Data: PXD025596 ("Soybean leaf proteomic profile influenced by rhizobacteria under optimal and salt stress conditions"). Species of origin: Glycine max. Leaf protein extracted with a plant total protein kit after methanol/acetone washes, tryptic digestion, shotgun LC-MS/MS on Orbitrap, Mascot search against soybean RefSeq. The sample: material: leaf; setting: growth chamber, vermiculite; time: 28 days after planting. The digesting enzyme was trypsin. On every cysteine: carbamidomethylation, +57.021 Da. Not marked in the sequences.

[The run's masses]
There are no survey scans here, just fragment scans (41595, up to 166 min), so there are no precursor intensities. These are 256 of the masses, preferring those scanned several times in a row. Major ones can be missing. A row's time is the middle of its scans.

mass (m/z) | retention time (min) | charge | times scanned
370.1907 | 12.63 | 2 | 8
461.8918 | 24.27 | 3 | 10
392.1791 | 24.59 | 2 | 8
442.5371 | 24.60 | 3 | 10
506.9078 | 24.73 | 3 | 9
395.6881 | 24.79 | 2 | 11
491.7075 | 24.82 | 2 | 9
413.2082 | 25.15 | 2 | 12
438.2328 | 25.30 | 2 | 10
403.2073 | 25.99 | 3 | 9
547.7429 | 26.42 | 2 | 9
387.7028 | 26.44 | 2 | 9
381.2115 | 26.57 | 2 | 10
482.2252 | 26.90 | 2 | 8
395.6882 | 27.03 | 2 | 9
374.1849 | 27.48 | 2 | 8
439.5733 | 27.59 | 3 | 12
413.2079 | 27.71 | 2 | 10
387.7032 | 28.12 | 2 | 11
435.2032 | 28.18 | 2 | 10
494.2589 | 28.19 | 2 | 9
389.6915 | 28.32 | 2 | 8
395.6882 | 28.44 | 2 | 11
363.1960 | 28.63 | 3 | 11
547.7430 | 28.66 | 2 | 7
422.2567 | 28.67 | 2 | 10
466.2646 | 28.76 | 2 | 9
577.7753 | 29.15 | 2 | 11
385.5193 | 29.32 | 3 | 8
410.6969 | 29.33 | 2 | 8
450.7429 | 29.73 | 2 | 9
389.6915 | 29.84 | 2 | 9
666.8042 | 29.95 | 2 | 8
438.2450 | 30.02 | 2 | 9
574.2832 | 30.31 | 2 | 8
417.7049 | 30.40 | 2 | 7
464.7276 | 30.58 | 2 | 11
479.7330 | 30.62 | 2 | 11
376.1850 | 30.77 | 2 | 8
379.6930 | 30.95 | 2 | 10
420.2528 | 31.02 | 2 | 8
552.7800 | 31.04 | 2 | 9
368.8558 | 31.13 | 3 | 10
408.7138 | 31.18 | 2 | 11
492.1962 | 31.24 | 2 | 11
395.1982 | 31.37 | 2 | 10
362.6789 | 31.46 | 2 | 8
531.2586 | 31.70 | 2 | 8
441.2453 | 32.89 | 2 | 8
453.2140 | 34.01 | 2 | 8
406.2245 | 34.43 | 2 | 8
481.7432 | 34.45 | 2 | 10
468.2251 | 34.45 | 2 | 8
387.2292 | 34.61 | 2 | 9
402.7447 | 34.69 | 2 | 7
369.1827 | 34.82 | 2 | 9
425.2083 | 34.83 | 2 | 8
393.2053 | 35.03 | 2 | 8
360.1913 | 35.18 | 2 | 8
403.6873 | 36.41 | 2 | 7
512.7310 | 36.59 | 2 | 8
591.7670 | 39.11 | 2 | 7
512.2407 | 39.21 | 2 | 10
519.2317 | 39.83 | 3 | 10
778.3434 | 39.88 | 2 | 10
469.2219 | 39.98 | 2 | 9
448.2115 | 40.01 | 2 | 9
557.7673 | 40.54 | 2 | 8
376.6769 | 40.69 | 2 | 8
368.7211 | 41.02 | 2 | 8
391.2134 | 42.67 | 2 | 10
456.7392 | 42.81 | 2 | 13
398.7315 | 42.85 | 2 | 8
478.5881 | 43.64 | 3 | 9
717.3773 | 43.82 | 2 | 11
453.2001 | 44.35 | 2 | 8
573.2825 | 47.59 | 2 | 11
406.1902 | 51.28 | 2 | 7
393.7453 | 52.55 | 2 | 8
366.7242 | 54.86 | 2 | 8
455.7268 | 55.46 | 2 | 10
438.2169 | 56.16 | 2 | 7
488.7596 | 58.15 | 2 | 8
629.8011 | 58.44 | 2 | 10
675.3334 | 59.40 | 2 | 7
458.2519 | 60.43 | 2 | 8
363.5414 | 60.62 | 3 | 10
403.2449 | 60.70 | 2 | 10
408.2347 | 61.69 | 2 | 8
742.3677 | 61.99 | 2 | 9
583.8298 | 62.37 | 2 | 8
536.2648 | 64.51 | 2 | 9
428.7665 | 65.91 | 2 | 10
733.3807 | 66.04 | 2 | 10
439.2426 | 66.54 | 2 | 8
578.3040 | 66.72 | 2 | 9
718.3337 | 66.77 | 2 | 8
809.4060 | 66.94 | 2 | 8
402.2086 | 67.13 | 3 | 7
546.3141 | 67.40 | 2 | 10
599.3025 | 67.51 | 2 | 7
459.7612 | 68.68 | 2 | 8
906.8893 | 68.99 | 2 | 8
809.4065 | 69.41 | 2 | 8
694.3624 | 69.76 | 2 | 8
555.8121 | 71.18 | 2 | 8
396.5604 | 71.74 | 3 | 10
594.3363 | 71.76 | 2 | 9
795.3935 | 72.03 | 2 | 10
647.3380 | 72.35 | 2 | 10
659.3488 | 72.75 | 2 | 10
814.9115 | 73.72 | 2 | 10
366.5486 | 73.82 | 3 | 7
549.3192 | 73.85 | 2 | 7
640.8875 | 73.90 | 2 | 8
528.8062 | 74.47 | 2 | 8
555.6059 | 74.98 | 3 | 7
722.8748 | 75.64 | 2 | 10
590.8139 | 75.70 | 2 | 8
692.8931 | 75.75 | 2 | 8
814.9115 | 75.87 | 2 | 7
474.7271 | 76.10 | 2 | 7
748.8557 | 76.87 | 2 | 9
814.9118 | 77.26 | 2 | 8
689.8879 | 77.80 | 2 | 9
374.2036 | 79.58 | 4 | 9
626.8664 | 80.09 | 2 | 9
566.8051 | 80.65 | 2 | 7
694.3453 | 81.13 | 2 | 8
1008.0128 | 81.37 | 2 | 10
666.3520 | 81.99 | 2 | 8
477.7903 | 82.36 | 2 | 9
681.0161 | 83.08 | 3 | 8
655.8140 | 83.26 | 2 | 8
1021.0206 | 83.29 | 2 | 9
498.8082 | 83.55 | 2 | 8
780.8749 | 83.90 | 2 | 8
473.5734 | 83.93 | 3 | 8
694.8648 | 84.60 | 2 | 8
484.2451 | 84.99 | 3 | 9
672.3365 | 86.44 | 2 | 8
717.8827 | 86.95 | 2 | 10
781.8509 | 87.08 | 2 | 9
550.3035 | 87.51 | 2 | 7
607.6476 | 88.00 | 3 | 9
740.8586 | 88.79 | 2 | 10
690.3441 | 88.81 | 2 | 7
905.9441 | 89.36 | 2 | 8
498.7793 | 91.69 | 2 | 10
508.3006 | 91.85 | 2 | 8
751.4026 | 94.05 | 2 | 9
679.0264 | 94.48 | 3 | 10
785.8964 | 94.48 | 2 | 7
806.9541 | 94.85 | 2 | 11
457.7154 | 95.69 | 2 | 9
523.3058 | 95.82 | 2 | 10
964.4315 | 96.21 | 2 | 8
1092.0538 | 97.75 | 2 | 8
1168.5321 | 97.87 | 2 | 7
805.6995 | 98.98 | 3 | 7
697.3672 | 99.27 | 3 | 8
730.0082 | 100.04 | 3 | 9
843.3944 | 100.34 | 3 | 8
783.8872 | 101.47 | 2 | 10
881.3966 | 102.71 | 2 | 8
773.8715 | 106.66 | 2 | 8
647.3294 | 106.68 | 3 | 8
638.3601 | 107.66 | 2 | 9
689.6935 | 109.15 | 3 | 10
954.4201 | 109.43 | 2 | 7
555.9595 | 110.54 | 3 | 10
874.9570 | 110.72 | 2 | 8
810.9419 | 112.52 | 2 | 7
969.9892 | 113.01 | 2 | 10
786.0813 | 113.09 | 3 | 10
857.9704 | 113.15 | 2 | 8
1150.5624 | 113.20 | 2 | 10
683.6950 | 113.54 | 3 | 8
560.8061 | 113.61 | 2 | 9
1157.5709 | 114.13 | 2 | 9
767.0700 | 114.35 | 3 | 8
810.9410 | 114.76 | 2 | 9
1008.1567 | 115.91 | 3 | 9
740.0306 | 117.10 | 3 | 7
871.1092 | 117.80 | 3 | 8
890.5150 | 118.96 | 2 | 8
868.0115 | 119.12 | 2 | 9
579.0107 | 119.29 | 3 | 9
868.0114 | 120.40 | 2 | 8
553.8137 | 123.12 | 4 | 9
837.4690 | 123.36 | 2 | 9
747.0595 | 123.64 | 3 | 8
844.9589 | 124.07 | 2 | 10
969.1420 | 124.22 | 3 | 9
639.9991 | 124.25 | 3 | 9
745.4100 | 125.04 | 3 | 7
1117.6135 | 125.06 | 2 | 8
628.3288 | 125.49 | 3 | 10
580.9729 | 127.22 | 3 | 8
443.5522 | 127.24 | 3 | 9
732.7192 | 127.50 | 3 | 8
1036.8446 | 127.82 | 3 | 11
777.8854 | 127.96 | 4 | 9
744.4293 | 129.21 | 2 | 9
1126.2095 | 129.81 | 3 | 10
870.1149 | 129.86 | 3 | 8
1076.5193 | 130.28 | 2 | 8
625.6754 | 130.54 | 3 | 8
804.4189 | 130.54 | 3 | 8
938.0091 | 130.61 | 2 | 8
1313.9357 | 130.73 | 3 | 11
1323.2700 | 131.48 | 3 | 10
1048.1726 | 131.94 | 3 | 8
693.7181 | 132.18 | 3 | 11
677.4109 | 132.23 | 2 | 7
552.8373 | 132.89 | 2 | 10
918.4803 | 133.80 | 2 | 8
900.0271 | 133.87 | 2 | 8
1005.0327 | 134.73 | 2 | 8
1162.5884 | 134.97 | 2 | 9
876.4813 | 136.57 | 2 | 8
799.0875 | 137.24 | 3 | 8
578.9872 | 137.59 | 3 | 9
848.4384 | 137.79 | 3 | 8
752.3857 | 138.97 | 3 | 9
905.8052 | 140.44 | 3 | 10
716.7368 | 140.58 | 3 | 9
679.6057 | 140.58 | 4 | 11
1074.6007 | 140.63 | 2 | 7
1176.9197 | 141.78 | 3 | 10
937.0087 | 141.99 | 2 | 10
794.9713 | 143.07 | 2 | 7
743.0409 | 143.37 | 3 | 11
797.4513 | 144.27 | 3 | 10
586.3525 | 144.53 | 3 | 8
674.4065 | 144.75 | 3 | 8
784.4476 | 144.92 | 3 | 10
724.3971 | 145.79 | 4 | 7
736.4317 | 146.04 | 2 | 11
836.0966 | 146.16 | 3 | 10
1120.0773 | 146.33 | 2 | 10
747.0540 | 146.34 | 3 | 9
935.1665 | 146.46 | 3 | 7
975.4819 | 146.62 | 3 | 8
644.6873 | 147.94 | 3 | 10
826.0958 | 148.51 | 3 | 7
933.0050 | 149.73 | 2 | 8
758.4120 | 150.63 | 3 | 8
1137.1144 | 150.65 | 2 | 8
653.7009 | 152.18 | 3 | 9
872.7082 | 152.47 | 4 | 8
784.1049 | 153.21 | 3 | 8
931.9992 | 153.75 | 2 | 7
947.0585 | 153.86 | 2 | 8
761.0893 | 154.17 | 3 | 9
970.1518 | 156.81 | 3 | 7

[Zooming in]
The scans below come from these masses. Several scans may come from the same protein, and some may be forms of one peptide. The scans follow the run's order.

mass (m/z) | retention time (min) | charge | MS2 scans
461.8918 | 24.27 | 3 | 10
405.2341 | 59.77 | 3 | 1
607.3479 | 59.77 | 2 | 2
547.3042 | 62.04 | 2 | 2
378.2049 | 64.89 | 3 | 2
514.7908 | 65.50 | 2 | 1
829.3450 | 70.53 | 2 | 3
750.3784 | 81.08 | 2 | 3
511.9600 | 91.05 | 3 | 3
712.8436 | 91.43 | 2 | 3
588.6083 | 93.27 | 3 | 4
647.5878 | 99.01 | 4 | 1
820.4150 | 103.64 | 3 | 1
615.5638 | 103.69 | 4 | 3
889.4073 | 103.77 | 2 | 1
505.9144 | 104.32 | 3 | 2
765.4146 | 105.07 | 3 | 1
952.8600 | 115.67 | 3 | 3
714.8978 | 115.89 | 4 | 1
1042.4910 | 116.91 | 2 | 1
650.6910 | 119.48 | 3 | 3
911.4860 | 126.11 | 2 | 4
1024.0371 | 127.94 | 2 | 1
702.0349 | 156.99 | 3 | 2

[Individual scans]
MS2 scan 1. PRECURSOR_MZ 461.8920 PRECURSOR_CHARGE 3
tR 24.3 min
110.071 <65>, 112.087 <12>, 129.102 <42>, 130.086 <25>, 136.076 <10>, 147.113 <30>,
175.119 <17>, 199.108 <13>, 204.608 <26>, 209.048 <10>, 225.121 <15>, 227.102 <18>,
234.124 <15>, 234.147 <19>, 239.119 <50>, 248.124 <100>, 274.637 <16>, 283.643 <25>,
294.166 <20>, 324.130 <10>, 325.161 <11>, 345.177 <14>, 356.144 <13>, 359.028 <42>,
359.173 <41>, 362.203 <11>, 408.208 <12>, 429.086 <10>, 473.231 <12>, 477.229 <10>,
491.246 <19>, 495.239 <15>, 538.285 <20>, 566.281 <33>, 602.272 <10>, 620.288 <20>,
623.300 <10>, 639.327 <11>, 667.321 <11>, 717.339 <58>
Match: RHNSATPEEQSK, 0.99
Annotated peaks: {"b4^2+": 248.124, "H immonium": 110.071, "y6": 717.339, "b4-18^2+": 239.119, "y1-18": 129.102, "y6^2+": 359.173, "b5": 566.281, "y1": 147.113, "b3^2+": 204.608, "y1-17": 130.086, "b5^2+": 283.643, "y5": 620.288, "b2": 294.166, "a5": 538.285, "y2": 234.147, "y4": 491.246, "int. PE": 227.102, "b5-18^2+": 274.637, "b4": 495.239, "y3-17": 345.177, "int. PEE": 356.144, "int. TP": 199.108, "b3": 408.208, "R-17 immonium": 112.087, "y4-18": 473.231, "a6": 639.327, "y3": 362.203, "b6-18^2+": 325.161, "b6": 667.321, "y5-18": 602.272, "b4-18": 477.229}

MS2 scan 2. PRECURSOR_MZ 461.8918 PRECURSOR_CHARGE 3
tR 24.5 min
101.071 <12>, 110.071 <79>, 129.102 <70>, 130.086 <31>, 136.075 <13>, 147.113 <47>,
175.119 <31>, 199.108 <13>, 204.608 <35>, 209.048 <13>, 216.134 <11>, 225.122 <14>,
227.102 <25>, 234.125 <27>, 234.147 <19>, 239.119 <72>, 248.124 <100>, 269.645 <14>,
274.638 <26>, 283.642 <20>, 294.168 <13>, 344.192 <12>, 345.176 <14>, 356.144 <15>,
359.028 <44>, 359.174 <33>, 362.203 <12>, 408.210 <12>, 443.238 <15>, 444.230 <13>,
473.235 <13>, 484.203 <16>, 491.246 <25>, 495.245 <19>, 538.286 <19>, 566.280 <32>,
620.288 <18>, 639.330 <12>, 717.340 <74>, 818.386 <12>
The same precursor as scan 1 and at about the same time. The peaks in common include that scan's b5^2+, y1, y2, y3, y4, y5, y6 and y6^2+.
Match: RHNSATPEEQSK, 0.99
Annotated peaks: {"b4^2+": 248.124, "H immonium": 110.071, "y6": 717.340, "b4-18^2+": 239.119, "y1-18": 129.102, "y1": 147.113, "b3^2+": 204.608, "y6^2+": 359.174, "b5": 566.280, "y1-17": 130.086, "b5-18^2+": 274.638, "int. PE": 227.102, "y4": 491.246, "b5^2+": 283.642, "b4": 495.245, "a5": 538.286, "y2": 234.147, "y5": 620.288, "int. PEEQ": 484.203, "int. PEE": 356.144, "y3-17": 345.176, "int. TP": 199.108, "y4-18": 473.235, "b2": 294.168, "y7": 818.386, "b3": 408.210, "y3-18": 344.192, "y3": 362.203, "Q immonium": 101.071, "y2-18": 216.134}

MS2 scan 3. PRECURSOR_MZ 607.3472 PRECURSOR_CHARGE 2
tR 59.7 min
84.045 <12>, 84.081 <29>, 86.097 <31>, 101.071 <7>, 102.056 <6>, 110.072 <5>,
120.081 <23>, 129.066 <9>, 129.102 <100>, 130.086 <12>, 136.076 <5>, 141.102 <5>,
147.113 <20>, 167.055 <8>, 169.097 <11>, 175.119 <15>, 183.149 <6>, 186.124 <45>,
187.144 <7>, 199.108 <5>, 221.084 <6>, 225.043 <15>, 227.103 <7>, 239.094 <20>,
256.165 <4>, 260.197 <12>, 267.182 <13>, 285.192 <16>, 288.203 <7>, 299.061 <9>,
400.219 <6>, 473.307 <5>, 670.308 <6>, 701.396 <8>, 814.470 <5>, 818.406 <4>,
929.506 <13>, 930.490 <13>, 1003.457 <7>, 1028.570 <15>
Match: GKVDINNNVLK, 0.99
Annotated peaks: {"y1-18": 129.102, "b2": 186.124, "L/I immonium": 86.097, "K-17 immonium": 84.081, "y1": 147.113, "b3": 285.192, "y9": 1028.570, "y8": 929.506, "b3-18": 267.182, "y2": 260.197, "y1-17": 130.086, "b2-17": 169.097, "y6": 701.396, "b4": 400.219, "y7": 814.470, "y4": 473.307}

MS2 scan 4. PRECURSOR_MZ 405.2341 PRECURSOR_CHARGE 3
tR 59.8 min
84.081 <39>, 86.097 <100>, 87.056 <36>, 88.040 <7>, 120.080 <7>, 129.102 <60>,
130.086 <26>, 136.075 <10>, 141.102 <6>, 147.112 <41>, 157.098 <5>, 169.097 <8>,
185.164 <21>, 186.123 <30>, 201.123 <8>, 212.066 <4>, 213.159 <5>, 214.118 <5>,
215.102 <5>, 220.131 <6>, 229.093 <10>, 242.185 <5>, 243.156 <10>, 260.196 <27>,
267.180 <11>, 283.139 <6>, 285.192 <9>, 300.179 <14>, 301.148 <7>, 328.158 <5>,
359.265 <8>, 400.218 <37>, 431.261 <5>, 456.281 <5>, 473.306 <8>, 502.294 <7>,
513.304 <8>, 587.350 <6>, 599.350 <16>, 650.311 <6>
Same neutral mass as scan 3, in a different charge state and at about the same time. The peaks in common include scan 3's b2, b3, b4, y1, y2 and y4.
Match: GKVDINNNVLK, 0.99
Annotated peaks: {"L/I immonium": 86.097, "y1-18": 129.102, "y1": 147.112, "K-17 immonium": 84.081, "b4": 400.218, "N immonium": 87.056, "b2": 186.123, "y2": 260.196, "y1-17": 130.086, "int. VL-28": 185.164, "b3-18": 267.180, "int. NN": 229.093, "b3": 285.192, "b2-17": 169.097, "y3": 359.265, "b5": 513.304, "y4": 473.306, "D immonium": 88.040, "y5": 587.350, "int. NNV": 328.158, "int. VL": 213.159, "int. NV": 214.118, "y2-18": 242.185, "int. VD": 215.102, "y4-17": 456.281}

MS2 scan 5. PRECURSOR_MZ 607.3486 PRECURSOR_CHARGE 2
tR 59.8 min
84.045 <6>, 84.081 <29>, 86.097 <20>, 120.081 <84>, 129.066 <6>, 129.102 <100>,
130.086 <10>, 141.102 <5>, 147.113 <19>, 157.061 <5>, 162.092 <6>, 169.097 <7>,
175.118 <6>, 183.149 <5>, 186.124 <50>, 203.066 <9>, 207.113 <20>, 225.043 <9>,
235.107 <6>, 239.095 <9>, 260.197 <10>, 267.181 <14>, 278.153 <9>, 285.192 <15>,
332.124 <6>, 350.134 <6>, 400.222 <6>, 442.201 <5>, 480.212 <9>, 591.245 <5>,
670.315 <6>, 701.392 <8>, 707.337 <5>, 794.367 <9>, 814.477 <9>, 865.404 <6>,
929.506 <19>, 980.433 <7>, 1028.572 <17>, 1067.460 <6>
Same neutral mass as scan 4, in a different charge state and at about the same time. Shared peaks include that scan's b2, b3, b4, y1 and y2.
Match: GKVDINNNVLK, 0.99
Annotated peaks: {"y1-18": 129.102, "b2": 186.124, "K-17 immonium": 84.081, "L/I immonium": 86.097, "y8": 929.506, "y1": 147.113, "y9": 1028.572, "b3": 285.192, "b3-18": 267.181, "y1-17": 130.086, "y2": 260.197, "y7": 814.477, "y6": 701.392, "b2-17": 169.097, "b4": 400.222}
Probable co-eluting peptide: FSDASVQSDMK, charge 2, m/z 607.77; its peaks: b2 235.107, y2 278.153, b3 350.134, y4 480.212, y6 707.337, y7 794.367, y8 865.404, y9 980.433, y10 1067.460

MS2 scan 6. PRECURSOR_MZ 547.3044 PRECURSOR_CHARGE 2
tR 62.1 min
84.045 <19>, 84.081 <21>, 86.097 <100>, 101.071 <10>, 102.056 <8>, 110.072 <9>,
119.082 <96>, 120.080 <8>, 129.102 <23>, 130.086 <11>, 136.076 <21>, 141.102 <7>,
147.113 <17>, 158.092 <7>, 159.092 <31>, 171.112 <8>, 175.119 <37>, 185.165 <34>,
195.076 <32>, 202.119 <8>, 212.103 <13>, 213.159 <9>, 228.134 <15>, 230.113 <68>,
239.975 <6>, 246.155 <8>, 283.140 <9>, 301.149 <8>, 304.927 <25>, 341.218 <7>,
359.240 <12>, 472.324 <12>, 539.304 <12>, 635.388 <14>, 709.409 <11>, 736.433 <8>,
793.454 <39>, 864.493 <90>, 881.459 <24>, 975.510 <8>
Match: TQAGTYIIAR, 0.99
Annotated peaks: {"L/I immonium": 86.097, "y8": 864.493, "b2": 230.113, "y7": 793.454, "y1": 175.119, "Y immonium": 136.076, "Q-17 immonium": 84.045, "y5": 635.388, "b2-18": 212.103, "y3": 359.240, "y4": 472.324, "Q immonium": 101.071, "b3-18": 283.140, "y6": 736.433, "y2": 246.155, "b3": 301.149, "a2": 202.119, "y1-17": 158.092}

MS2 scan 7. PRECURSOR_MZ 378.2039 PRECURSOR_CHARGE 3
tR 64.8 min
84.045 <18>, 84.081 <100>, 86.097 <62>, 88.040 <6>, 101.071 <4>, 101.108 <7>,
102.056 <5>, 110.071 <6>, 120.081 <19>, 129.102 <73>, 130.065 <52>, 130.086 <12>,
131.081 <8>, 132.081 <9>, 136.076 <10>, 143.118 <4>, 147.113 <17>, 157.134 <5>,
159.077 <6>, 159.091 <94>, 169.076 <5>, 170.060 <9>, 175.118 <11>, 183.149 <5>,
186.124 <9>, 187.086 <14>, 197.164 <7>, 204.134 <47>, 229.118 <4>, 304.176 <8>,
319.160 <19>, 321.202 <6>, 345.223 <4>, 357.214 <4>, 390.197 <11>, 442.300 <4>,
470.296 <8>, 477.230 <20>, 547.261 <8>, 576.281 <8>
Match: KVELWSADGK, 0.99
Annotated peaks: {"K-17 immonium": 84.081, "W immonium": 159.091, "y1-18": 129.102, "L/I immonium": 86.097, "y2": 204.134, "y5": 477.230, "y3": 319.160, "E-18 immonium": 84.045, "y1": 147.113, "y4-17^2+": 187.086, "y1-17": 130.086, "y4": 390.197, "y2-18": 186.124, "b4": 470.296, "int. SA-28": 131.081, "a1": 101.108, "int. SA": 159.077, "D immonium": 88.040, "E immonium": 102.056, "b3": 357.214, "a4": 442.300, "int. VE": 229.118}

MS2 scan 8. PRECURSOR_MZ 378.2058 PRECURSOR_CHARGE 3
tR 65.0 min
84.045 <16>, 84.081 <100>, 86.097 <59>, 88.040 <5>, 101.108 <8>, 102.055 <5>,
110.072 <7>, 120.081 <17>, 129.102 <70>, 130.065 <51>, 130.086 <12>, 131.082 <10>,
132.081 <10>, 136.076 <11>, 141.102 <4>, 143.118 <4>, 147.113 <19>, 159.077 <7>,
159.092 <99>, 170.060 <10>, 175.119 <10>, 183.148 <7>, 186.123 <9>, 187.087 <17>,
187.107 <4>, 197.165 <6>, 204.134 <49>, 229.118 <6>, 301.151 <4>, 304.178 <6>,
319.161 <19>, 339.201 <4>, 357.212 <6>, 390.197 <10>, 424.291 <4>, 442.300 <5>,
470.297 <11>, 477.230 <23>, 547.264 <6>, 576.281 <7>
The same precursor as scan 7 and at about the same time. Shared peaks include that scan's b3, b4, y1, y2, y3, y4 and y5.
Match: KVELWSADGK, 0.99
Annotated peaks: {"K-17 immonium": 84.081, "W immonium": 159.092, "y1-18": 129.102, "L/I immonium": 86.097, "y2": 204.134, "y5": 477.230, "y3": 319.161, "y1": 147.113, "y4-17^2+": 187.087, "E-18 immonium": 84.045, "y1-17": 130.086, "b4": 470.297, "y4": 390.197, "int. SA-28": 131.082, "y2-18": 186.123, "a1": 101.108, "int. SA": 159.077, "b3": 357.212, "int. VE": 229.118, "D immonium": 88.040, "a4": 442.300, "E immonium": 102.055, "b3-18": 339.201, "y2-17": 187.107, "y3-18": 301.151}

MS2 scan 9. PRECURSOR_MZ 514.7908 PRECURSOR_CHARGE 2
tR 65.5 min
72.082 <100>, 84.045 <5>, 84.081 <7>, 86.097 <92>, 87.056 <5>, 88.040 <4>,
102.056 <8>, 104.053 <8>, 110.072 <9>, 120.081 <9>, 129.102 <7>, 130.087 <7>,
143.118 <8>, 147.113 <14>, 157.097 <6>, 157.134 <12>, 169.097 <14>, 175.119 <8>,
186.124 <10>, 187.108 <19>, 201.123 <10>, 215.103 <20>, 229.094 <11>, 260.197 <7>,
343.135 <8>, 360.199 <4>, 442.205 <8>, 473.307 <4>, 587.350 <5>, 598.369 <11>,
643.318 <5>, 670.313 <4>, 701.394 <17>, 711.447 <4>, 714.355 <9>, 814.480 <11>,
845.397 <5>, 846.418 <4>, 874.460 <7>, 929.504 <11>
Against scan 3, the neutral mass is about 185.11 Da lighter. Shared peaks include scan 3's y1, y2, y4, y6, y7 and y8. Shifted by that mass: scan 3's b4 to 215.103 (b2 here).
Match: VDINNNVLK, 0.99
Annotated peaks: {"V immonium": 72.082, "L/I immonium": 86.097, "b2": 215.103, "a2": 187.108, "y6": 701.394, "y1": 147.113, "y8": 929.504, "y7": 814.480, "int. NN": 229.094, "int. NNNV": 442.205, "int. NNN": 343.135, "y1-18": 129.102, "y1-17": 130.087, "y2": 260.197, "K-17 immonium": 84.081, "y5": 587.350, "N immonium": 87.056, "b6": 670.313, "y4": 473.307, "D immonium": 88.040}

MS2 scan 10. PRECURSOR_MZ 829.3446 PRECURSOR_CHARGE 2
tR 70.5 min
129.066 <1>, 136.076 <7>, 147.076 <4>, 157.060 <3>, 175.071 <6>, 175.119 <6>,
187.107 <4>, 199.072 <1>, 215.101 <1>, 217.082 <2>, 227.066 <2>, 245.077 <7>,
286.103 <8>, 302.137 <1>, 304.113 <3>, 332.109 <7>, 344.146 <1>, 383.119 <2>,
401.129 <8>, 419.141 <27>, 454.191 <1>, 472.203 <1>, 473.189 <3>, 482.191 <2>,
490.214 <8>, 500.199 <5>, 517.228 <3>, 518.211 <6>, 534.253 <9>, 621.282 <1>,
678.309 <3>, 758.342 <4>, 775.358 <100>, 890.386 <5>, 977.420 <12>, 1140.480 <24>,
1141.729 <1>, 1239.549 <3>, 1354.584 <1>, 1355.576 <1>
Match: SSEDVYSDPGSPMMR, 0.99
Annotated peaks: {"y7": 775.358, "b4": 419.141, "y10": 1140.480, "y9": 977.420, "y4": 534.253, "b4-18": 401.129, "a5": 490.214, "b3-18": 286.103, "int. ED": 245.077, "int. SED": 332.109, "Y immonium": 136.076, "b5": 518.211, "b2": 175.071, "y1": 175.119, "y8": 890.386, "b5-18": 500.199, "a2": 147.076, "int. DV-28": 187.107, "y4-17": 517.228, "b2-18": 157.060, "b3": 304.113, "y11": 1239.549, "y6": 678.309, "int. ED-18": 227.066, "int. SE": 217.082, "int. SE-18": 199.072, "y12 iso1": 1355.576, "y5": 621.282, "y12": 1354.584, "int. EDV": 344.146, "int. DV": 215.101}

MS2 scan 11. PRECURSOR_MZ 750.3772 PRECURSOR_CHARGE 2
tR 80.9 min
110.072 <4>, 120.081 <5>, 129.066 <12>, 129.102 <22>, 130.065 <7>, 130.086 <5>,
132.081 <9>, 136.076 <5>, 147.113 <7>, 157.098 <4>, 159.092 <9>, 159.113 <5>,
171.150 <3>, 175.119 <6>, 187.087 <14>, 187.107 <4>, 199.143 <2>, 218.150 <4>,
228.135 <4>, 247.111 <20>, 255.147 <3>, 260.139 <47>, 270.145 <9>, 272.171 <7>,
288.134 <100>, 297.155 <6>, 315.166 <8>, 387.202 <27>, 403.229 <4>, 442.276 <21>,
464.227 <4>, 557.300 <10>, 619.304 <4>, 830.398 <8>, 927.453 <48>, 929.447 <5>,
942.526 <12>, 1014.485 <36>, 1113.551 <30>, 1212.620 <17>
Match: TWVVSPGSEDVAPR, 0.99
Annotated peaks: {"b2": 288.134, "y9": 927.453, "a2": 260.139, "y10": 1014.485, "y11": 1113.551, "b3": 387.202, "y4": 442.276, "y12": 1212.620, "y5": 557.300, "W immonium": 159.092, "y8": 830.398, "y2": 272.171, "y1": 175.119, "int. VS-28": 159.113, "y9^2+": 464.227, "int. VS": 187.107, "int. VV-28": 171.150, "y2-17": 255.147, "int. VV": 199.143}

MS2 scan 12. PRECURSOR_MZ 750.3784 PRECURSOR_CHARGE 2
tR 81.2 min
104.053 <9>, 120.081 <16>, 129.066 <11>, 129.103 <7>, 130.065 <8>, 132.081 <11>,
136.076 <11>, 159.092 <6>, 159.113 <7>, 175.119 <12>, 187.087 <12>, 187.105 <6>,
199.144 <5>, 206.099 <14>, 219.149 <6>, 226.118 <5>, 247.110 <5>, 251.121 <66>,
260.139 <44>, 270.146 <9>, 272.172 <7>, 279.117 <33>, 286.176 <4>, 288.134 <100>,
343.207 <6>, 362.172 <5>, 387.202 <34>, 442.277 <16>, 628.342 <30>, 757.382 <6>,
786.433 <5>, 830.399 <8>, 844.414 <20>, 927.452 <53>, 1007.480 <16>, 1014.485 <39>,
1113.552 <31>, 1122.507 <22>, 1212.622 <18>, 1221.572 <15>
The same precursor as scan 11 and at about the same time. Shared peaks include that scan's y1, y2, y4, y8, y9, y10, y11 and y12.
Match: TWVVSPGSEDVAPR, 0.99
Annotated peaks: {"b2": 288.134, "y9": 927.452, "a2": 260.139, "y10": 1014.485, "b3": 387.202, "y11": 1113.552, "y12": 1212.622, "y4": 442.277, "y1": 175.119, "y8": 830.399, "y2": 272.172, "y3": 343.207, "W immonium": 159.092, "int. VV": 199.144, "int. VVS": 286.176}

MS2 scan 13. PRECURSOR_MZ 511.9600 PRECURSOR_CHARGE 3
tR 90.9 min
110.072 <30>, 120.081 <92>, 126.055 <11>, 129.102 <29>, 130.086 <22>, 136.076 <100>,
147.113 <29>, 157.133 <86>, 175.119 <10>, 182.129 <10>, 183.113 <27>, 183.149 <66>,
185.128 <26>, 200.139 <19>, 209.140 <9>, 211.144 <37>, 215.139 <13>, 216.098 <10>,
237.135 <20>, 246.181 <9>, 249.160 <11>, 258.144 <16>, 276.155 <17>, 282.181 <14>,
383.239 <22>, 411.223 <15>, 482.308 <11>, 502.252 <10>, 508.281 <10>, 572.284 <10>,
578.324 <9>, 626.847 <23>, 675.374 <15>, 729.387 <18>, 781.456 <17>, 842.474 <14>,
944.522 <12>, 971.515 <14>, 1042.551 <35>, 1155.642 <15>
Match: ALPPLAEIARPEEK, 0.99
Annotated peaks: {"a2": 157.133, "y9": 1042.551, "y1-18": 129.102, "y1": 147.113, "b2": 185.128, "y11^2+": 626.847, "y1-17": 130.086, "y6": 729.387, "y2": 276.155, "y2-18": 258.144, "y12^2+": 675.374, "y10": 1155.642, "int. PLAE": 411.223, "y7": 842.474, "y8": 971.515, "b3": 282.181, "y4": 502.252, "y10^2+": 578.324}
Probable co-eluting peptide: QVFSQYGELVHVK, charge 3, m/z 511.94; its peaks: y2 246.181, y3 383.239, y4 482.308, y7 781.456, y8 944.522

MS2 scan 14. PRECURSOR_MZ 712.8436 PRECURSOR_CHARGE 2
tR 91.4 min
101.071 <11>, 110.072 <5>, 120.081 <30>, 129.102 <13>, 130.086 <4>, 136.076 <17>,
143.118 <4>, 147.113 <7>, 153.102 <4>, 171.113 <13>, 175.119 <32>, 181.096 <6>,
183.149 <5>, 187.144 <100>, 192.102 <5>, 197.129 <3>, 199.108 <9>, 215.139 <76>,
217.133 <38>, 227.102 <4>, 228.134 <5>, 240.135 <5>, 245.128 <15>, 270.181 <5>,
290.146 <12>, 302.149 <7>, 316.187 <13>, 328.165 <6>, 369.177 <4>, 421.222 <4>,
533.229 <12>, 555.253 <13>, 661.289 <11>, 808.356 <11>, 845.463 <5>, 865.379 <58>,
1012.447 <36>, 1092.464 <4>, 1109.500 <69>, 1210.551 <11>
Match: TLTPFGFQNEDR, 0.99
Annotated peaks: {"a2": 187.144, "b2": 215.139, "y9": 1109.500, "y7": 865.379, "int. PF-28": 217.133, "y8": 1012.447, "y1": 175.119, "F immonium": 120.081, "int. PF": 245.128, "b3": 316.187, "y9^2+": 555.253, "int. TP-28": 171.113, "y2": 290.146, "y4": 533.229, "y10": 1210.551, "y5": 661.289, "Q immonium": 101.071, "y6": 808.356, "int. TP": 199.108, "int. PFG": 302.149, "int. TP-18": 181.096, "y9-17": 1092.464, "b2-18": 197.129}

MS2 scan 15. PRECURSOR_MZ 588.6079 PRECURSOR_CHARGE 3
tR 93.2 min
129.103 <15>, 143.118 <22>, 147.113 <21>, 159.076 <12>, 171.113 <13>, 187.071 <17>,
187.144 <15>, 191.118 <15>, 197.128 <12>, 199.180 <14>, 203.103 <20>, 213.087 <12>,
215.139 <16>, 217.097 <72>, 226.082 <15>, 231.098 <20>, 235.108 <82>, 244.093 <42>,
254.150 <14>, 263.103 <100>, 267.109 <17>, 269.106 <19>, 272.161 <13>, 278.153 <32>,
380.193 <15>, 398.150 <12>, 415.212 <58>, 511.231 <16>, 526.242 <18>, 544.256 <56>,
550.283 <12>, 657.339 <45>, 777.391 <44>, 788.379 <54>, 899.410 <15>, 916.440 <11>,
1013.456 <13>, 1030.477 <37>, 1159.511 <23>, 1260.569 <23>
Match: FDAGLTENQMIEHMK, 0.99
Annotated peaks: {"b2": 263.103, "a2": 235.108, "y3": 415.212, "y4": 544.256, "y6": 788.379, "y5": 657.339, "int. EN": 244.093, "y8": 1030.477, "y2": 278.153, "y10": 1260.569, "int. GL-28": 143.118, "y1": 147.113, "int. TE": 231.098, "int. TE-28": 203.103, "int. HM": 269.106, "y4-18": 526.242, "int. EH": 267.109, "int. DA": 187.071, "int. MIEH": 511.231, "int. LT": 215.139, "int. IEH": 380.193, "int. LT-28": 187.144, "y7-17": 899.410, "int. EN-18": 226.082, "y1-18": 129.103, "int. GLT-18": 254.150, "int. GL": 171.113, "int. GLT": 272.161, "y8-17": 1013.456, "int. TE-18": 213.087, "int. DA-28": 159.076, "int. LT-18": 197.128, "int. EHM": 398.150, "y7": 916.440}

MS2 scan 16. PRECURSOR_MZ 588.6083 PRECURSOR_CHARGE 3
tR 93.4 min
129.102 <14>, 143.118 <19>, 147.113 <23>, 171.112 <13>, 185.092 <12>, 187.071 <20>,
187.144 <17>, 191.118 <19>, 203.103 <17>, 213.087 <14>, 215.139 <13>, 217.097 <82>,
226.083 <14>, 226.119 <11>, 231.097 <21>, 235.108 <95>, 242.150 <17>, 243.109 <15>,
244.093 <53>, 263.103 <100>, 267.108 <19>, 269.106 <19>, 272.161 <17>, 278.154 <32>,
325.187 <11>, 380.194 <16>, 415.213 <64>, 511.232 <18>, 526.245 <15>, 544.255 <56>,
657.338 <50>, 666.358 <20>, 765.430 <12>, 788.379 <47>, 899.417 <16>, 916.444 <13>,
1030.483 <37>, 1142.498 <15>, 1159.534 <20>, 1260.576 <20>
Same precursor as scan 15 and at about the same time. Recurring here: that scan's y2, y3, y4, y5, y6, y7, y8 and y10.
Match: FDAGLTENQMIEHMK, 0.99
Annotated peaks: {"b2": 263.103, "a2": 235.108, "y3": 415.213, "y4": 544.255, "int. EN": 244.093, "y5": 657.338, "y6": 788.379, "y8": 1030.483, "y2": 278.154, "y1": 147.113, "int. TE": 231.097, "y10": 1260.576, "y9": 1159.534, "int. DA": 187.071, "int. EH": 267.108, "int. GL-28": 143.118, "int. HM": 269.106, "int. MIEH": 511.232, "int. GLT": 272.161, "int. AGL": 242.150, "int. TE-28": 203.103, "int. LT-28": 187.144, "int. IEH": 380.194, "y7-17": 899.417, "y4-18": 526.245, "y9-17": 1142.498, "int. NQ": 243.109, "y1-18": 129.102, "int. TE-18": 213.087, "int. EN-18": 226.083, "int. LT": 215.139, "y7": 916.444, "int. GL": 171.112}

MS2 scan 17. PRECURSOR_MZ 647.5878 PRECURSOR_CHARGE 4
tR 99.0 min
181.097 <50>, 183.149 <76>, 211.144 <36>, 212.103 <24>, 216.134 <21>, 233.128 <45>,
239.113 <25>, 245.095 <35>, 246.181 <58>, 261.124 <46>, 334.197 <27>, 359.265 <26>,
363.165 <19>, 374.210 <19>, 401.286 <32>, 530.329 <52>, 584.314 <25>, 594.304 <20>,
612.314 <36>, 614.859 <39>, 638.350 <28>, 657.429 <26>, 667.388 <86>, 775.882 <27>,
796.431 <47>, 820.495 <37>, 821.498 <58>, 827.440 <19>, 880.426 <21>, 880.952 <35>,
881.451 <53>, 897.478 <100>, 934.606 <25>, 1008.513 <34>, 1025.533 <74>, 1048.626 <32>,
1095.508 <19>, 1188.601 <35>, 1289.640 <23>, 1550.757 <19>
Match: KSPYLTHPIFNTYQTEHELLR, 0.99
Annotated peaks: {"y7": 897.478, "y5": 667.388, "int. PI-28": 183.149, "y8": 1025.533, "y14^2+ iso1": 881.451, "y4": 530.329, "y6": 796.431, "int. PY": 261.124, "int. PY-28": 233.128, "int. PYLTH": 612.314, "int. PI": 211.144, "y14^2+": 880.952, "y9": 1188.601, "y8-17": 1008.513, "y3": 401.286, "y12^2+": 775.882, "y5^2+": 334.197, "int. TH": 239.113, "b10-17^2+": 584.314, "y10": 1289.640, "b2": 216.134, "y12": 1550.757, "int. PYL": 374.210, "int. FNT": 363.165, "b7": 827.440}

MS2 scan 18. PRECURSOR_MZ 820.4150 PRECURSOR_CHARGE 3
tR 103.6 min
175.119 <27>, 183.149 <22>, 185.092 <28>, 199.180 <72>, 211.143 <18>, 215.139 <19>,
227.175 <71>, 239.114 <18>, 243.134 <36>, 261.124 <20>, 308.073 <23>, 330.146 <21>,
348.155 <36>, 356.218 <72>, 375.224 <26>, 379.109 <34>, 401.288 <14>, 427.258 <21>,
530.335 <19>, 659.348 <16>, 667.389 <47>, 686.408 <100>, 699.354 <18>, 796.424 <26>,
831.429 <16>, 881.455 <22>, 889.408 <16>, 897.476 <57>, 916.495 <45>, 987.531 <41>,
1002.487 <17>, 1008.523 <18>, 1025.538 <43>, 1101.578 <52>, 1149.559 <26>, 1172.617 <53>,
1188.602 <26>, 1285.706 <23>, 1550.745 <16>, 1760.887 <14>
Relative to scan 17, the neutral mass is about 128.10 Da lighter. The peaks in common include that scan's y3, y4, y5, y6, y7, y8, y9 and y12. Moved by the same mass: scan 17's b7 to 699.354 (b6 here).
Match: SPYLTHPIFNTYQTEHELLR, 0.99
Annotated peaks: {"int. ELL": 356.218, "y7": 897.476, "y5": 667.389, "y8": 1025.538, "b3": 348.155, "b2": 185.092, "y1": 175.119, "y9": 1188.602, "y6": 796.424, "b3-18": 330.146, "y4": 530.335, "b6": 699.354, "y8-17": 1008.523, "y12": 1550.745, "y14": 1760.887, "y3": 401.288}

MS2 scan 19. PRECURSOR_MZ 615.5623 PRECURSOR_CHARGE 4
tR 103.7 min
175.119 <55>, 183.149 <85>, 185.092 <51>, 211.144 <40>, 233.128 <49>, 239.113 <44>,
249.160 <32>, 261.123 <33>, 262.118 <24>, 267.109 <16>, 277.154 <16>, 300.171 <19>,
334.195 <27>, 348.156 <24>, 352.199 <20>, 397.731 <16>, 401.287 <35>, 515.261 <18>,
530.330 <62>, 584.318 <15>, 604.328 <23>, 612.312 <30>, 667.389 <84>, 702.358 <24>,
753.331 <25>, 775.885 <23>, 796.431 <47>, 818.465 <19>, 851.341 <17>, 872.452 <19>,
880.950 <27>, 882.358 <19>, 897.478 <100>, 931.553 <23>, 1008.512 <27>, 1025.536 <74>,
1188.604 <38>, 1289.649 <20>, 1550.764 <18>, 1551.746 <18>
The same neutral mass as scan 18, at another charge and at about the same time. Recurring here: scan 18's y3, y4, y5, y6, y7, y8, y9 and y12.
Match: SPYLTHPIFNTYQTEHELLR, 0.99
Annotated peaks: {"y7": 897.478, "int. PI-28": 183.149, "y5": 667.389, "y8": 1025.536, "y4": 530.330, "y1": 175.119, "b2": 185.092, "int. PY-28": 233.128, "y6": 796.431, "int. TH": 239.113, "int. PI": 211.144, "y9": 1188.604, "y3": 401.287, "int. PY": 261.123, "int. YL-28": 249.160, "int. PYLTH": 612.312, "y5^2+": 334.195, "y8-17": 1008.512, "y14^2+": 880.950, "b3": 348.156, "int. FN": 262.118, "y12^2+": 775.885, "y10": 1289.649, "int. LTH": 352.199, "y12": 1550.764, "int. YLTH": 515.261, "int. YL": 277.154, "int. EH": 267.109}

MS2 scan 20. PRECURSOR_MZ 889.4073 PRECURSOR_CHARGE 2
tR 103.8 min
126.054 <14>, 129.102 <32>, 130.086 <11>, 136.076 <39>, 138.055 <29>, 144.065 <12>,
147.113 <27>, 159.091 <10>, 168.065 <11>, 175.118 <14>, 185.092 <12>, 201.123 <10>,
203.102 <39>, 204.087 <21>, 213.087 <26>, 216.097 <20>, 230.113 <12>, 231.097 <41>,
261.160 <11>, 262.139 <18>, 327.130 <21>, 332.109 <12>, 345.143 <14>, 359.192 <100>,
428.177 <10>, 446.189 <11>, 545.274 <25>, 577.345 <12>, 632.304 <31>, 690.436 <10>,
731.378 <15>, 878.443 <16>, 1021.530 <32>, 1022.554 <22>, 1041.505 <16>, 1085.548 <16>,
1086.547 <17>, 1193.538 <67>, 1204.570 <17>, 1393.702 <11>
Match: TENTQYYFVSWPDK, 0.99
Annotated peaks: {"y3": 359.192, "b2": 231.097, "a2": 203.102, "Y immonium": 136.076, "y1-18": 129.102, "y5": 632.304, "y1": 147.113, "b2-18": 213.087, "y4": 545.274, "b3-18": 327.130, "int. NT": 216.097, "y2": 262.139, "y9": 1204.570, "y8": 1041.505, "y7": 878.443, "y6": 731.378, "b3": 345.143, "int. TQ": 230.113, "y1-17": 130.086, "b4": 446.189, "W immonium": 159.091, "b4-18": 428.177}

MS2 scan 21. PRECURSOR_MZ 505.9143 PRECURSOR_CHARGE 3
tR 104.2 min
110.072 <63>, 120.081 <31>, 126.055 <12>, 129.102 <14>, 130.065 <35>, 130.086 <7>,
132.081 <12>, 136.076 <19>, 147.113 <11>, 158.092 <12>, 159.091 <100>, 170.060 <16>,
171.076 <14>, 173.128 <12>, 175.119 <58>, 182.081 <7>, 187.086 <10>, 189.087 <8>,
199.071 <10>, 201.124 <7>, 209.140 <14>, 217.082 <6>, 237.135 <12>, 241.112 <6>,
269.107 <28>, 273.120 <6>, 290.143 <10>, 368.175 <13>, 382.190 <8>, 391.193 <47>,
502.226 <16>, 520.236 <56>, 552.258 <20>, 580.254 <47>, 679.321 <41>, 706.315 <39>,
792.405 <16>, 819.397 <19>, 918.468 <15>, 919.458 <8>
Match: ESIMHVLWETDR, 0.99
Annotated peaks: {"W immonium": 159.091, "H immonium": 110.072, "y1": 175.119, "y4": 520.236, "b5-18": 580.254, "y3": 391.193, "b6-18": 679.321, "y5": 706.315, "int. MH": 269.107, "y6": 819.397, "y4-18": 502.226, "b7-18": 792.405, "y7": 918.468, "int. HV-28": 209.140, "int. MHV": 368.175, "int. HV": 237.135, "int. SI-28": 173.128, "y1-17": 158.092, "y2": 290.143, "b2-18": 199.071, "a2": 189.087, "int. IMH": 382.190, "int. SI": 201.124, "y2-17": 273.120, "b2": 217.082, "int. MH-28": 241.112}

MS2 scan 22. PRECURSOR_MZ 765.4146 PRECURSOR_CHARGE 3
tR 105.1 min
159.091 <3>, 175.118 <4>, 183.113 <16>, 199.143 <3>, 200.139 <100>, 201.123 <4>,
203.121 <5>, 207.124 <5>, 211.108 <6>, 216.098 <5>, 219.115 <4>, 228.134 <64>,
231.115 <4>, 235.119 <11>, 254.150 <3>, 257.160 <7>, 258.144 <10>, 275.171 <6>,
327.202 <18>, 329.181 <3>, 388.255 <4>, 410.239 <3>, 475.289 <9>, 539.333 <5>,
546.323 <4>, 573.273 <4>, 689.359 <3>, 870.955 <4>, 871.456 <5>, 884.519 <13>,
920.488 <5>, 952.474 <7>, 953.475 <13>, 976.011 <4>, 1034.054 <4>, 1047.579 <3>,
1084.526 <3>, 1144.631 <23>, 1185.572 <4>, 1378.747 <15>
Match: NIVQVTNFPHPYPQLASLQK, 0.99
Annotated peaks: {"a2": 200.139, "b2": 228.134, "y10": 1144.631, "b3": 327.202, "int. VT-18": 183.113, "y12": 1378.747, "y8": 884.519, "int. PH": 235.119, "y2-17": 258.144, "y4": 475.289, "y2-18": 257.160, "y2": 275.171, "b2-17": 211.108, "y16^2+": 920.488, "int. PH-28": 207.124, "y15^2+ iso1": 871.456, "int. TN": 216.098, "y5": 546.323, "y3": 388.255, "y15^2+": 870.955, "y17-17^2+": 976.011, "int. VT": 201.123, "y18^2+": 1034.054, "y9": 1047.579, "int. PQLA": 410.239, "int. QVT": 329.181}

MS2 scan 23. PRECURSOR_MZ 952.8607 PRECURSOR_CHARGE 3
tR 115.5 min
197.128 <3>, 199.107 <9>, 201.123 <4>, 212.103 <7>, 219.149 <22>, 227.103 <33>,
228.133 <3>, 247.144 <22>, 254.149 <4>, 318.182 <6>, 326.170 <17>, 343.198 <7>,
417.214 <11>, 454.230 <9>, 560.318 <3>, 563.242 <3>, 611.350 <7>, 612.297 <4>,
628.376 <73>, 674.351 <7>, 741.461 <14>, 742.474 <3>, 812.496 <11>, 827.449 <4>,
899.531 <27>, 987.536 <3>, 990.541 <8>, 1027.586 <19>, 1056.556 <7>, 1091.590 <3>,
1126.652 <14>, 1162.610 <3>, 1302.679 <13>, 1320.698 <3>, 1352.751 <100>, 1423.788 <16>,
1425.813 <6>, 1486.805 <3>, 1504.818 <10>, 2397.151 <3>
Match: VFAGGKPVSFTAASLAPEVQSAIPSGLVR, 0.99
Annotated peaks: {"y13": 1352.751, "y6": 628.376, "int. PE": 227.103, "y9": 899.531, "a2": 219.149, "b2": 247.144, "y10": 1027.586, "int. PEV": 326.170, "y14": 1423.788, "y7": 741.461, "y11": 1126.652, "b14-18": 1302.679, "y8": 812.496, "b16": 1504.818, "int. PE-28": 199.107, "int. PEVQ": 454.230, "b10": 990.541, "y6-17": 611.350, "int. AASL": 343.198, "b3": 318.182, "int. SL": 201.123, "int. PEVQSA": 612.297, "b6": 560.318, "b12": 1162.610, "b14": 1320.698, "b16-18": 1486.805, "int. PV": 197.128, "int. VQ": 228.133, "b11": 1091.590}

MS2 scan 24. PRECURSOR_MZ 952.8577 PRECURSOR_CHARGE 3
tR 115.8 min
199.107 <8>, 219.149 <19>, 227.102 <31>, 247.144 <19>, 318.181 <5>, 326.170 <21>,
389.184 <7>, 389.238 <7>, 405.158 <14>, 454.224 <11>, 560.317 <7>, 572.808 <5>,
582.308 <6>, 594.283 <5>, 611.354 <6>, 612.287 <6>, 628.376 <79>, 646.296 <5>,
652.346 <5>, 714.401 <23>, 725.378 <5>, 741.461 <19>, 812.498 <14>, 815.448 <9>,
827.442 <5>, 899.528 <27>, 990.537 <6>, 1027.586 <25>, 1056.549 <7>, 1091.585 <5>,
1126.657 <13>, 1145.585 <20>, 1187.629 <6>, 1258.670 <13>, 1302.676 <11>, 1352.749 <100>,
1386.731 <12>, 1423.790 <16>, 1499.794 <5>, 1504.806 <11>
The same precursor as scan 23 and at about the same time. Recurring here: that scan's y6, y7, y8, y9, y10, y11, y13 and y14.
Match: VFAGGKPVSFTAASLAPEVQSAIPSGLVR, 0.90
Annotated peaks: {"y13": 1352.749, "y6": 628.376, "int. PE": 227.102, "y9": 899.528, "y10": 1027.586, "int. PEV": 326.170, "b12-17": 1145.585, "a2": 219.149, "y7": 741.461, "b2": 247.144, "y14": 1423.790, "y8": 812.498, "y11": 1126.657, "b14-18": 1302.676, "b16": 1504.806, "int. PE-28": 199.107, "b6": 560.317, "y6-17": 611.354, "b10": 990.537, "b3": 318.181, "b12-18^2+": 572.808, "b11": 1091.585}

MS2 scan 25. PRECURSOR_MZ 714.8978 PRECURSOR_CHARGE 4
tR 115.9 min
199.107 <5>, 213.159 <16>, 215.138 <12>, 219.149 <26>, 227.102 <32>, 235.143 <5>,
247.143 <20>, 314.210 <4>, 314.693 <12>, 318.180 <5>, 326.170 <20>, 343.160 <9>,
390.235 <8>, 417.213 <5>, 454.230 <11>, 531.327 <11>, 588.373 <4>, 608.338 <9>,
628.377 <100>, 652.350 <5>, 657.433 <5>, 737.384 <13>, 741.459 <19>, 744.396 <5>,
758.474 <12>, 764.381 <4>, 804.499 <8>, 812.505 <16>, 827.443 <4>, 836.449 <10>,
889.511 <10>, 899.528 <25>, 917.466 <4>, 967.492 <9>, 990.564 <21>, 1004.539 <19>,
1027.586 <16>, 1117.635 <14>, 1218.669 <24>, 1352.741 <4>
Same neutral mass as scan 23, at another charge and at about the same time. Shared peaks include scan 23's b2, b3, y6, y7, y9, y10 and y13.
Match: VFAGGKPVSFTAASLAPEVQSAIPSGLVR, 0.90
Annotated peaks: {"y6": 628.377, "int. PE": 227.102, "a2": 219.149, "y9": 899.528, "b2": 247.143, "int. PEV": 326.170, "y7": 741.459, "y10": 1027.586, "int. LV": 213.159, "y6^2+": 314.693, "y5": 531.327, "int. PEVQ": 454.230, "int. PE-28": 199.107, "b3": 318.180, "b16-17^2+": 744.396, "y13": 1352.741}

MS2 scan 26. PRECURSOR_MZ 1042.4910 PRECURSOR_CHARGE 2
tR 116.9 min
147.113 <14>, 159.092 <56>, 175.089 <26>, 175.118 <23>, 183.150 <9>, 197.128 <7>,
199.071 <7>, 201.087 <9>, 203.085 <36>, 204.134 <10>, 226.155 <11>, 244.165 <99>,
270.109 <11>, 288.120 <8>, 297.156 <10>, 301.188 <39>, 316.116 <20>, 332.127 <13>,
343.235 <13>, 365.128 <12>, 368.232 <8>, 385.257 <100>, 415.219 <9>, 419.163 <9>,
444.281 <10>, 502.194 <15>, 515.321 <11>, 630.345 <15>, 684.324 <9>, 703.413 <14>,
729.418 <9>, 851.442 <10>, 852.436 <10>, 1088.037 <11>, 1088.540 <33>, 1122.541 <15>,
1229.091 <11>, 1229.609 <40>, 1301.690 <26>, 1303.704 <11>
Match: MAESCGFGSLDSLVDATVPK, 0.99
Annotated peaks: {"y2": 244.165, "b2": 203.085, "a2": 175.089, "y13": 1301.690, "y6": 630.345, "y1": 147.113, "b3": 332.127, "y3": 343.235, "int. CGF": 365.128, "y5": 515.321, "int. AES-18": 270.109, "y2-18": 226.155, "y4": 444.281, "int. DSLV": 415.219, "b4": 419.163, "y7": 729.418, "int. AES": 288.120}

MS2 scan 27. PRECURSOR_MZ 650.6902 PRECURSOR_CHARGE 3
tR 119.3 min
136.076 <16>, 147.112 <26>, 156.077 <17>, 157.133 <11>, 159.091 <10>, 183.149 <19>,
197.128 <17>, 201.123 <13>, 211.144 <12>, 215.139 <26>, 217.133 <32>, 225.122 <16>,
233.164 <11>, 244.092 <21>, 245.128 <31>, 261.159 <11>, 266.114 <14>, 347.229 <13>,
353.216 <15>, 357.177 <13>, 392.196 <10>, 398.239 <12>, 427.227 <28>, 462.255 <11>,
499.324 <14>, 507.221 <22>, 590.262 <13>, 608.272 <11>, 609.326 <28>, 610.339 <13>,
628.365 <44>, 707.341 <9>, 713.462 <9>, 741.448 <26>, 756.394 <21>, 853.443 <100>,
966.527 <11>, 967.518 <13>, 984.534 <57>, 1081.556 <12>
Match: KLGTVEIQDLPFFDTVK, 0.99
Annotated peaks: {"y7": 853.443, "b9": 984.534, "b6": 628.365, "int. PF-28": 217.133, "int. PF": 245.128, "y5": 609.326, "y7^2+": 427.227, "b7": 741.448, "y1": 147.112, "int. PFFD": 507.221, "y6": 756.394, "int. QD": 244.092, "int. LP-28": 183.149, "b5": 499.324, "b9-17": 967.518, "y3": 347.229, "int. IQD": 357.177, "int. TV": 201.123, "y9": 1081.556, "int. LP": 211.144, "y4": 462.255, "int. PFFDT": 608.272, "y8": 966.527, "int. PFF": 392.196, "int. PFFDTV": 707.341}

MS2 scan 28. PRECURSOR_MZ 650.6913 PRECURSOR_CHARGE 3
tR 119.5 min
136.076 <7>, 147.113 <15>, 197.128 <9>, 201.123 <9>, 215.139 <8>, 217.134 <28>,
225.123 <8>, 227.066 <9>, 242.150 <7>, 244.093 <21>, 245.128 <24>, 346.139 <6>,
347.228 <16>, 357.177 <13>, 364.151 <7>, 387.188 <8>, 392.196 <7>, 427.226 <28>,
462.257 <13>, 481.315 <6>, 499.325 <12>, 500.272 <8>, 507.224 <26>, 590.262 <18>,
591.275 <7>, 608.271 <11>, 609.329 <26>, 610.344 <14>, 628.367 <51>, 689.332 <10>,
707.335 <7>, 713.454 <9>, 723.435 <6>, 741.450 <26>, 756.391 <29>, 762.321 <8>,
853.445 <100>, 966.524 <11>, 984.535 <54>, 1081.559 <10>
Same precursor as scan 27 and at about the same time. Recurring here: that scan's y3, y4, y5, y6, y7, y7^2+, y8 and y9.
Match: KLGTVEIQDLPFFDTVK, 0.99
Annotated peaks: {"y7": 853.445, "b9": 984.535, "b6": 628.367, "y6": 756.391, "y7^2+": 427.226, "int. PF-28": 217.134, "b7": 741.450, "int. PFFD": 507.224, "y5": 609.329, "int. PF": 245.128, "int. QD": 244.093, "y3": 347.228, "y1": 147.113, "int. IQD": 357.177, "y4": 462.257, "b5": 499.325, "y8": 966.524, "int. PFFDT": 608.271, "y9": 1081.559, "int. TV": 201.123, "a7": 713.454, "int. GTVE": 387.188, "int. PFF": 392.196, "int. IQ": 242.150, "int. FDT": 364.151, "b7-18": 723.435, "b5-18": 481.315, "int. FDT-18": 346.139}

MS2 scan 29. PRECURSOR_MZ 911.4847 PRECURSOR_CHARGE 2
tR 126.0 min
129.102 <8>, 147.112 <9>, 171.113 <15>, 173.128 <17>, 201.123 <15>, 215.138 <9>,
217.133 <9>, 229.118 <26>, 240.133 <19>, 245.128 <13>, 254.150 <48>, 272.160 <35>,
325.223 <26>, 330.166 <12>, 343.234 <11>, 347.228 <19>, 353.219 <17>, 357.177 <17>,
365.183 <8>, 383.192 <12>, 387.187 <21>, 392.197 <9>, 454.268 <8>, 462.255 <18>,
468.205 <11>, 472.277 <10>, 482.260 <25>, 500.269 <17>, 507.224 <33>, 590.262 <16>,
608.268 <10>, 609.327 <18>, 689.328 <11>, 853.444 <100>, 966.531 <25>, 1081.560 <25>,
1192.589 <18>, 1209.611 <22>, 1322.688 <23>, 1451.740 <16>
Relative to scan 27, the neutral mass is about 128.09 Da lighter. The peaks in common include that scan's y1, y3, y4, y5, y7, y8 and y9. Shifted by that mass: that scan's b6 to 500.269 (b5 here).
Match: LGTVEIQDLPFFDTVK, 0.99
Annotated peaks: {"y7": 853.444, "b3-18": 254.150, "b3": 272.160, "int. PFFD": 507.224, "int. VE": 229.118, "y8": 966.531, "y9": 1081.560, "b5-18": 482.260, "y11": 1322.688, "y10": 1209.611, "int. GTVE": 387.187, "y3": 347.228, "y5": 609.327, "y10-17": 1192.589, "y4": 462.255, "int. TV-28": 173.128, "b5": 500.269, "b4-18": 353.219, "int. IQD": 357.177, "y12": 1451.740, "int. TV": 201.123, "b2": 171.113, "int. PF": 245.128, "int. TVE": 330.166, "int. PFFDT": 608.268, "a5": 472.277, "int. PF-28": 217.133, "int. PFF": 392.197, "y1": 147.112, "y1-18": 129.102}

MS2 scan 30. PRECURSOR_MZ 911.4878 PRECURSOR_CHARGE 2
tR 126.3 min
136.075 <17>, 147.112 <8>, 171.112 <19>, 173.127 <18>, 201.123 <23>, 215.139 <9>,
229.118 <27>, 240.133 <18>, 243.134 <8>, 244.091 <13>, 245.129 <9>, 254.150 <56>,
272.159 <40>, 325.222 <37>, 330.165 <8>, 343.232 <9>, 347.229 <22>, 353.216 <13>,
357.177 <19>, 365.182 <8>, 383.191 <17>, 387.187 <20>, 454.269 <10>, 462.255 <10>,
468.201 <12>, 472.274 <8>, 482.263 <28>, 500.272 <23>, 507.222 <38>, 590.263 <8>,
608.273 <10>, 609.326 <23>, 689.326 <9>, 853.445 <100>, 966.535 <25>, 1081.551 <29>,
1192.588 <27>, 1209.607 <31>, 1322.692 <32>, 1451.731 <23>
The same precursor as scan 29 and at about the same time. Recurring here: that scan's y4, y5, y7, y8, y9, y10, y11 and y12.
Match: LGTVEIQDLPFFDTVK, 0.99
Annotated peaks: {"y7": 853.445, "b3-18": 254.150, "b3": 272.159, "int. PFFD": 507.222, "y11": 1322.692, "y10": 1209.607, "y9": 1081.551, "b5-18": 482.263, "int. VE": 229.118, "y10-17": 1192.588, "y8": 966.535, "y5": 609.326, "y12": 1451.731, "b5": 500.272, "int. TV": 201.123, "y3": 347.229, "int. GTVE": 387.187, "b2": 171.112, "int. IQD": 357.177, "int. TV-28": 173.127, "int. QD": 244.091, "b4-18": 353.216, "y4": 462.255, "int. EI-28": 215.139, "int. PF": 245.129, "y1": 147.112, "int. EI": 243.134, "a5": 472.274, "int. TVE": 330.165}

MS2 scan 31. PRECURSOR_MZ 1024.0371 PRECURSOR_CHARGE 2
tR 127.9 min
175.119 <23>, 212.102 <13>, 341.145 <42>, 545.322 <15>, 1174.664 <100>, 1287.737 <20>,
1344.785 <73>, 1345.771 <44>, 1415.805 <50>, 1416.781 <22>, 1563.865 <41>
Match: GSPNEFAGIGSTSALLWLAR, 0.90
Annotated peaks: {"y11": 1174.664, "y13": 1344.785, "y14": 1415.805, "int. PNE": 341.145, "y1": 175.119, "y12": 1287.737, "y4": 545.322, "int. PN": 212.102}

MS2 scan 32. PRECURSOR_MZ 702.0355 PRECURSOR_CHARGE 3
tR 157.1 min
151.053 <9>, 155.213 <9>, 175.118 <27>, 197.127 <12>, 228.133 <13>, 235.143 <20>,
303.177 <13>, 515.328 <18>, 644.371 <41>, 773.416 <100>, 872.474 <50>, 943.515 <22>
Match: YVEQLVASAEAAVEEVIQR, 0.90
Annotated peaks: {"y6": 773.416, "y7": 872.474, "y5": 644.371, "y1": 175.118, "y8": 943.515, "a2": 235.143, "y4": 515.328, "y2": 303.177}

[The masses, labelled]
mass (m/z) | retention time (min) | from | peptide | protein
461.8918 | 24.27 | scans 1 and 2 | RHNSATPEEQSK | Glycine cleavage system P protein (I1MXB1)
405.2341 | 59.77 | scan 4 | GKVDINNNVLK | a variant or close relative of Glycine cleavage system P protein (I1MXB1)
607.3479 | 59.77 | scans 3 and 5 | GKVDINNNVLK | a variant or close relative of Glycine cleavage system P protein (I1MXB1)
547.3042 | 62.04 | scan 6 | TQAGTYIIAR | Probable glutamyl endopeptidase, chloroplastic (I1JQS1)
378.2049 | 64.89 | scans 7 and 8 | KVELWSADGK | Probable glutamyl endopeptidase, chloroplastic (I1JQS1)
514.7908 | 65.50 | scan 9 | VDINNNVLK | a variant or close relative of Glycine cleavage system P protein (I1MXB1)
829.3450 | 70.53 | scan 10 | SSEDVYSDPGSPMMR | Probable glutamyl endopeptidase, chloroplastic (I1JQS1)
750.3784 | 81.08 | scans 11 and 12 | TWVVSPGSEDVAPR | Probable glutamyl endopeptidase, chloroplastic (I1JQS1)
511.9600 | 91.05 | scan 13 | ALPPLAEIARPEEK | Probable glutamyl endopeptidase, chloroplastic (I1JQS1)
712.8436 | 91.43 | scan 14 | TLTPFGFQNEDR | Probable glutamyl endopeptidase, chloroplastic (I1JQS1)
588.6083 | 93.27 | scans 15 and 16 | FDAGLTENQMIEHMK | a variant or close relative of Glycine cleavage system P protein (I1MXB1)
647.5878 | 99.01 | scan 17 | KSPYLTHPIFNTYQTEHELLR | a variant or close relative of Glycine cleavage system P protein (I1MXB1)
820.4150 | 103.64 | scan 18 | SPYLTHPIFNTYQTEHELLR | a variant or close relative of Glycine cleavage system P protein (I1MXB1)
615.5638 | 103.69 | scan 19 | SPYLTHPIFNTYQTEHELLR | a variant or close relative of Glycine cleavage system P protein (I1MXB1)
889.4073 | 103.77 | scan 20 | TENTQYYFVSWPDK | Probable glutamyl endopeptidase, chloroplastic (I1JQS1)
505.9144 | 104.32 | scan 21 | ESIMHVLWETDR | Probable glutamyl endopeptidase, chloroplastic (I1JQS1)
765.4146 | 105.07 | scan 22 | NIVQVTNFPHPYPQLASLQK | Probable glutamyl endopeptidase, chloroplastic (I1JQS1)
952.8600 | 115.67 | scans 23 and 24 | VFAGGKPVSFTAASLAPEVQSAIPSGLVR | a variant or close relative of Glycine cleavage system P protein (I1MXB1)
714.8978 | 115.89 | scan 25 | VFAGGKPVSFTAASLAPEVQSAIPSGLVR | a variant or close relative of Glycine cleavage system P protein (I1MXB1)
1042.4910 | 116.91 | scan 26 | MAESCGFGSLDSLVDATVPK | a variant or close relative of Glycine cleavage system P protein (I1MXB1)
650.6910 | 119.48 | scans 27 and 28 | KLGTVEIQDLPFFDTVK | a variant or close relative of Glycine cleavage system P protein (I1MXB1)
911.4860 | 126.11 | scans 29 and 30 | LGTVEIQDLPFFDTVK | a variant or close relative of Glycine cleavage system P protein (I1MXB1)
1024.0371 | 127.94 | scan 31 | GSPNEFAGIGSTSALLWLAR | Probable glutamyl endopeptidase, chloroplastic (I1JQS1)
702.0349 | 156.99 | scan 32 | YVEQLVASAEAAVEEVIQR | Probable glutamyl endopeptidase, chloroplastic (I1JQS1)

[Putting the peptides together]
- Scans 1, 2, 3, 4, 5, 9, 15, 16, 17, 18, 19, 23, 24, 25, 26, 27, 28, 29 and 30: 10 peptides of Glycine cleavage system P protein (LOC100777528, I1MXB1) or of its close relatives.
- Scans 6, 7, 8, 10, 11, 12, 13, 14, 20, 21, 22, 31 and 32: 11 peptides of Probable glutamyl endopeptidase, chloroplastic (LOC547526, I1JQS1). These scans cover residues 127-140, 364-373, 480-493, 499-513, 515-524, 604-637, 690-709, 733-751, 795-806 and 879-890 of its 954 residues.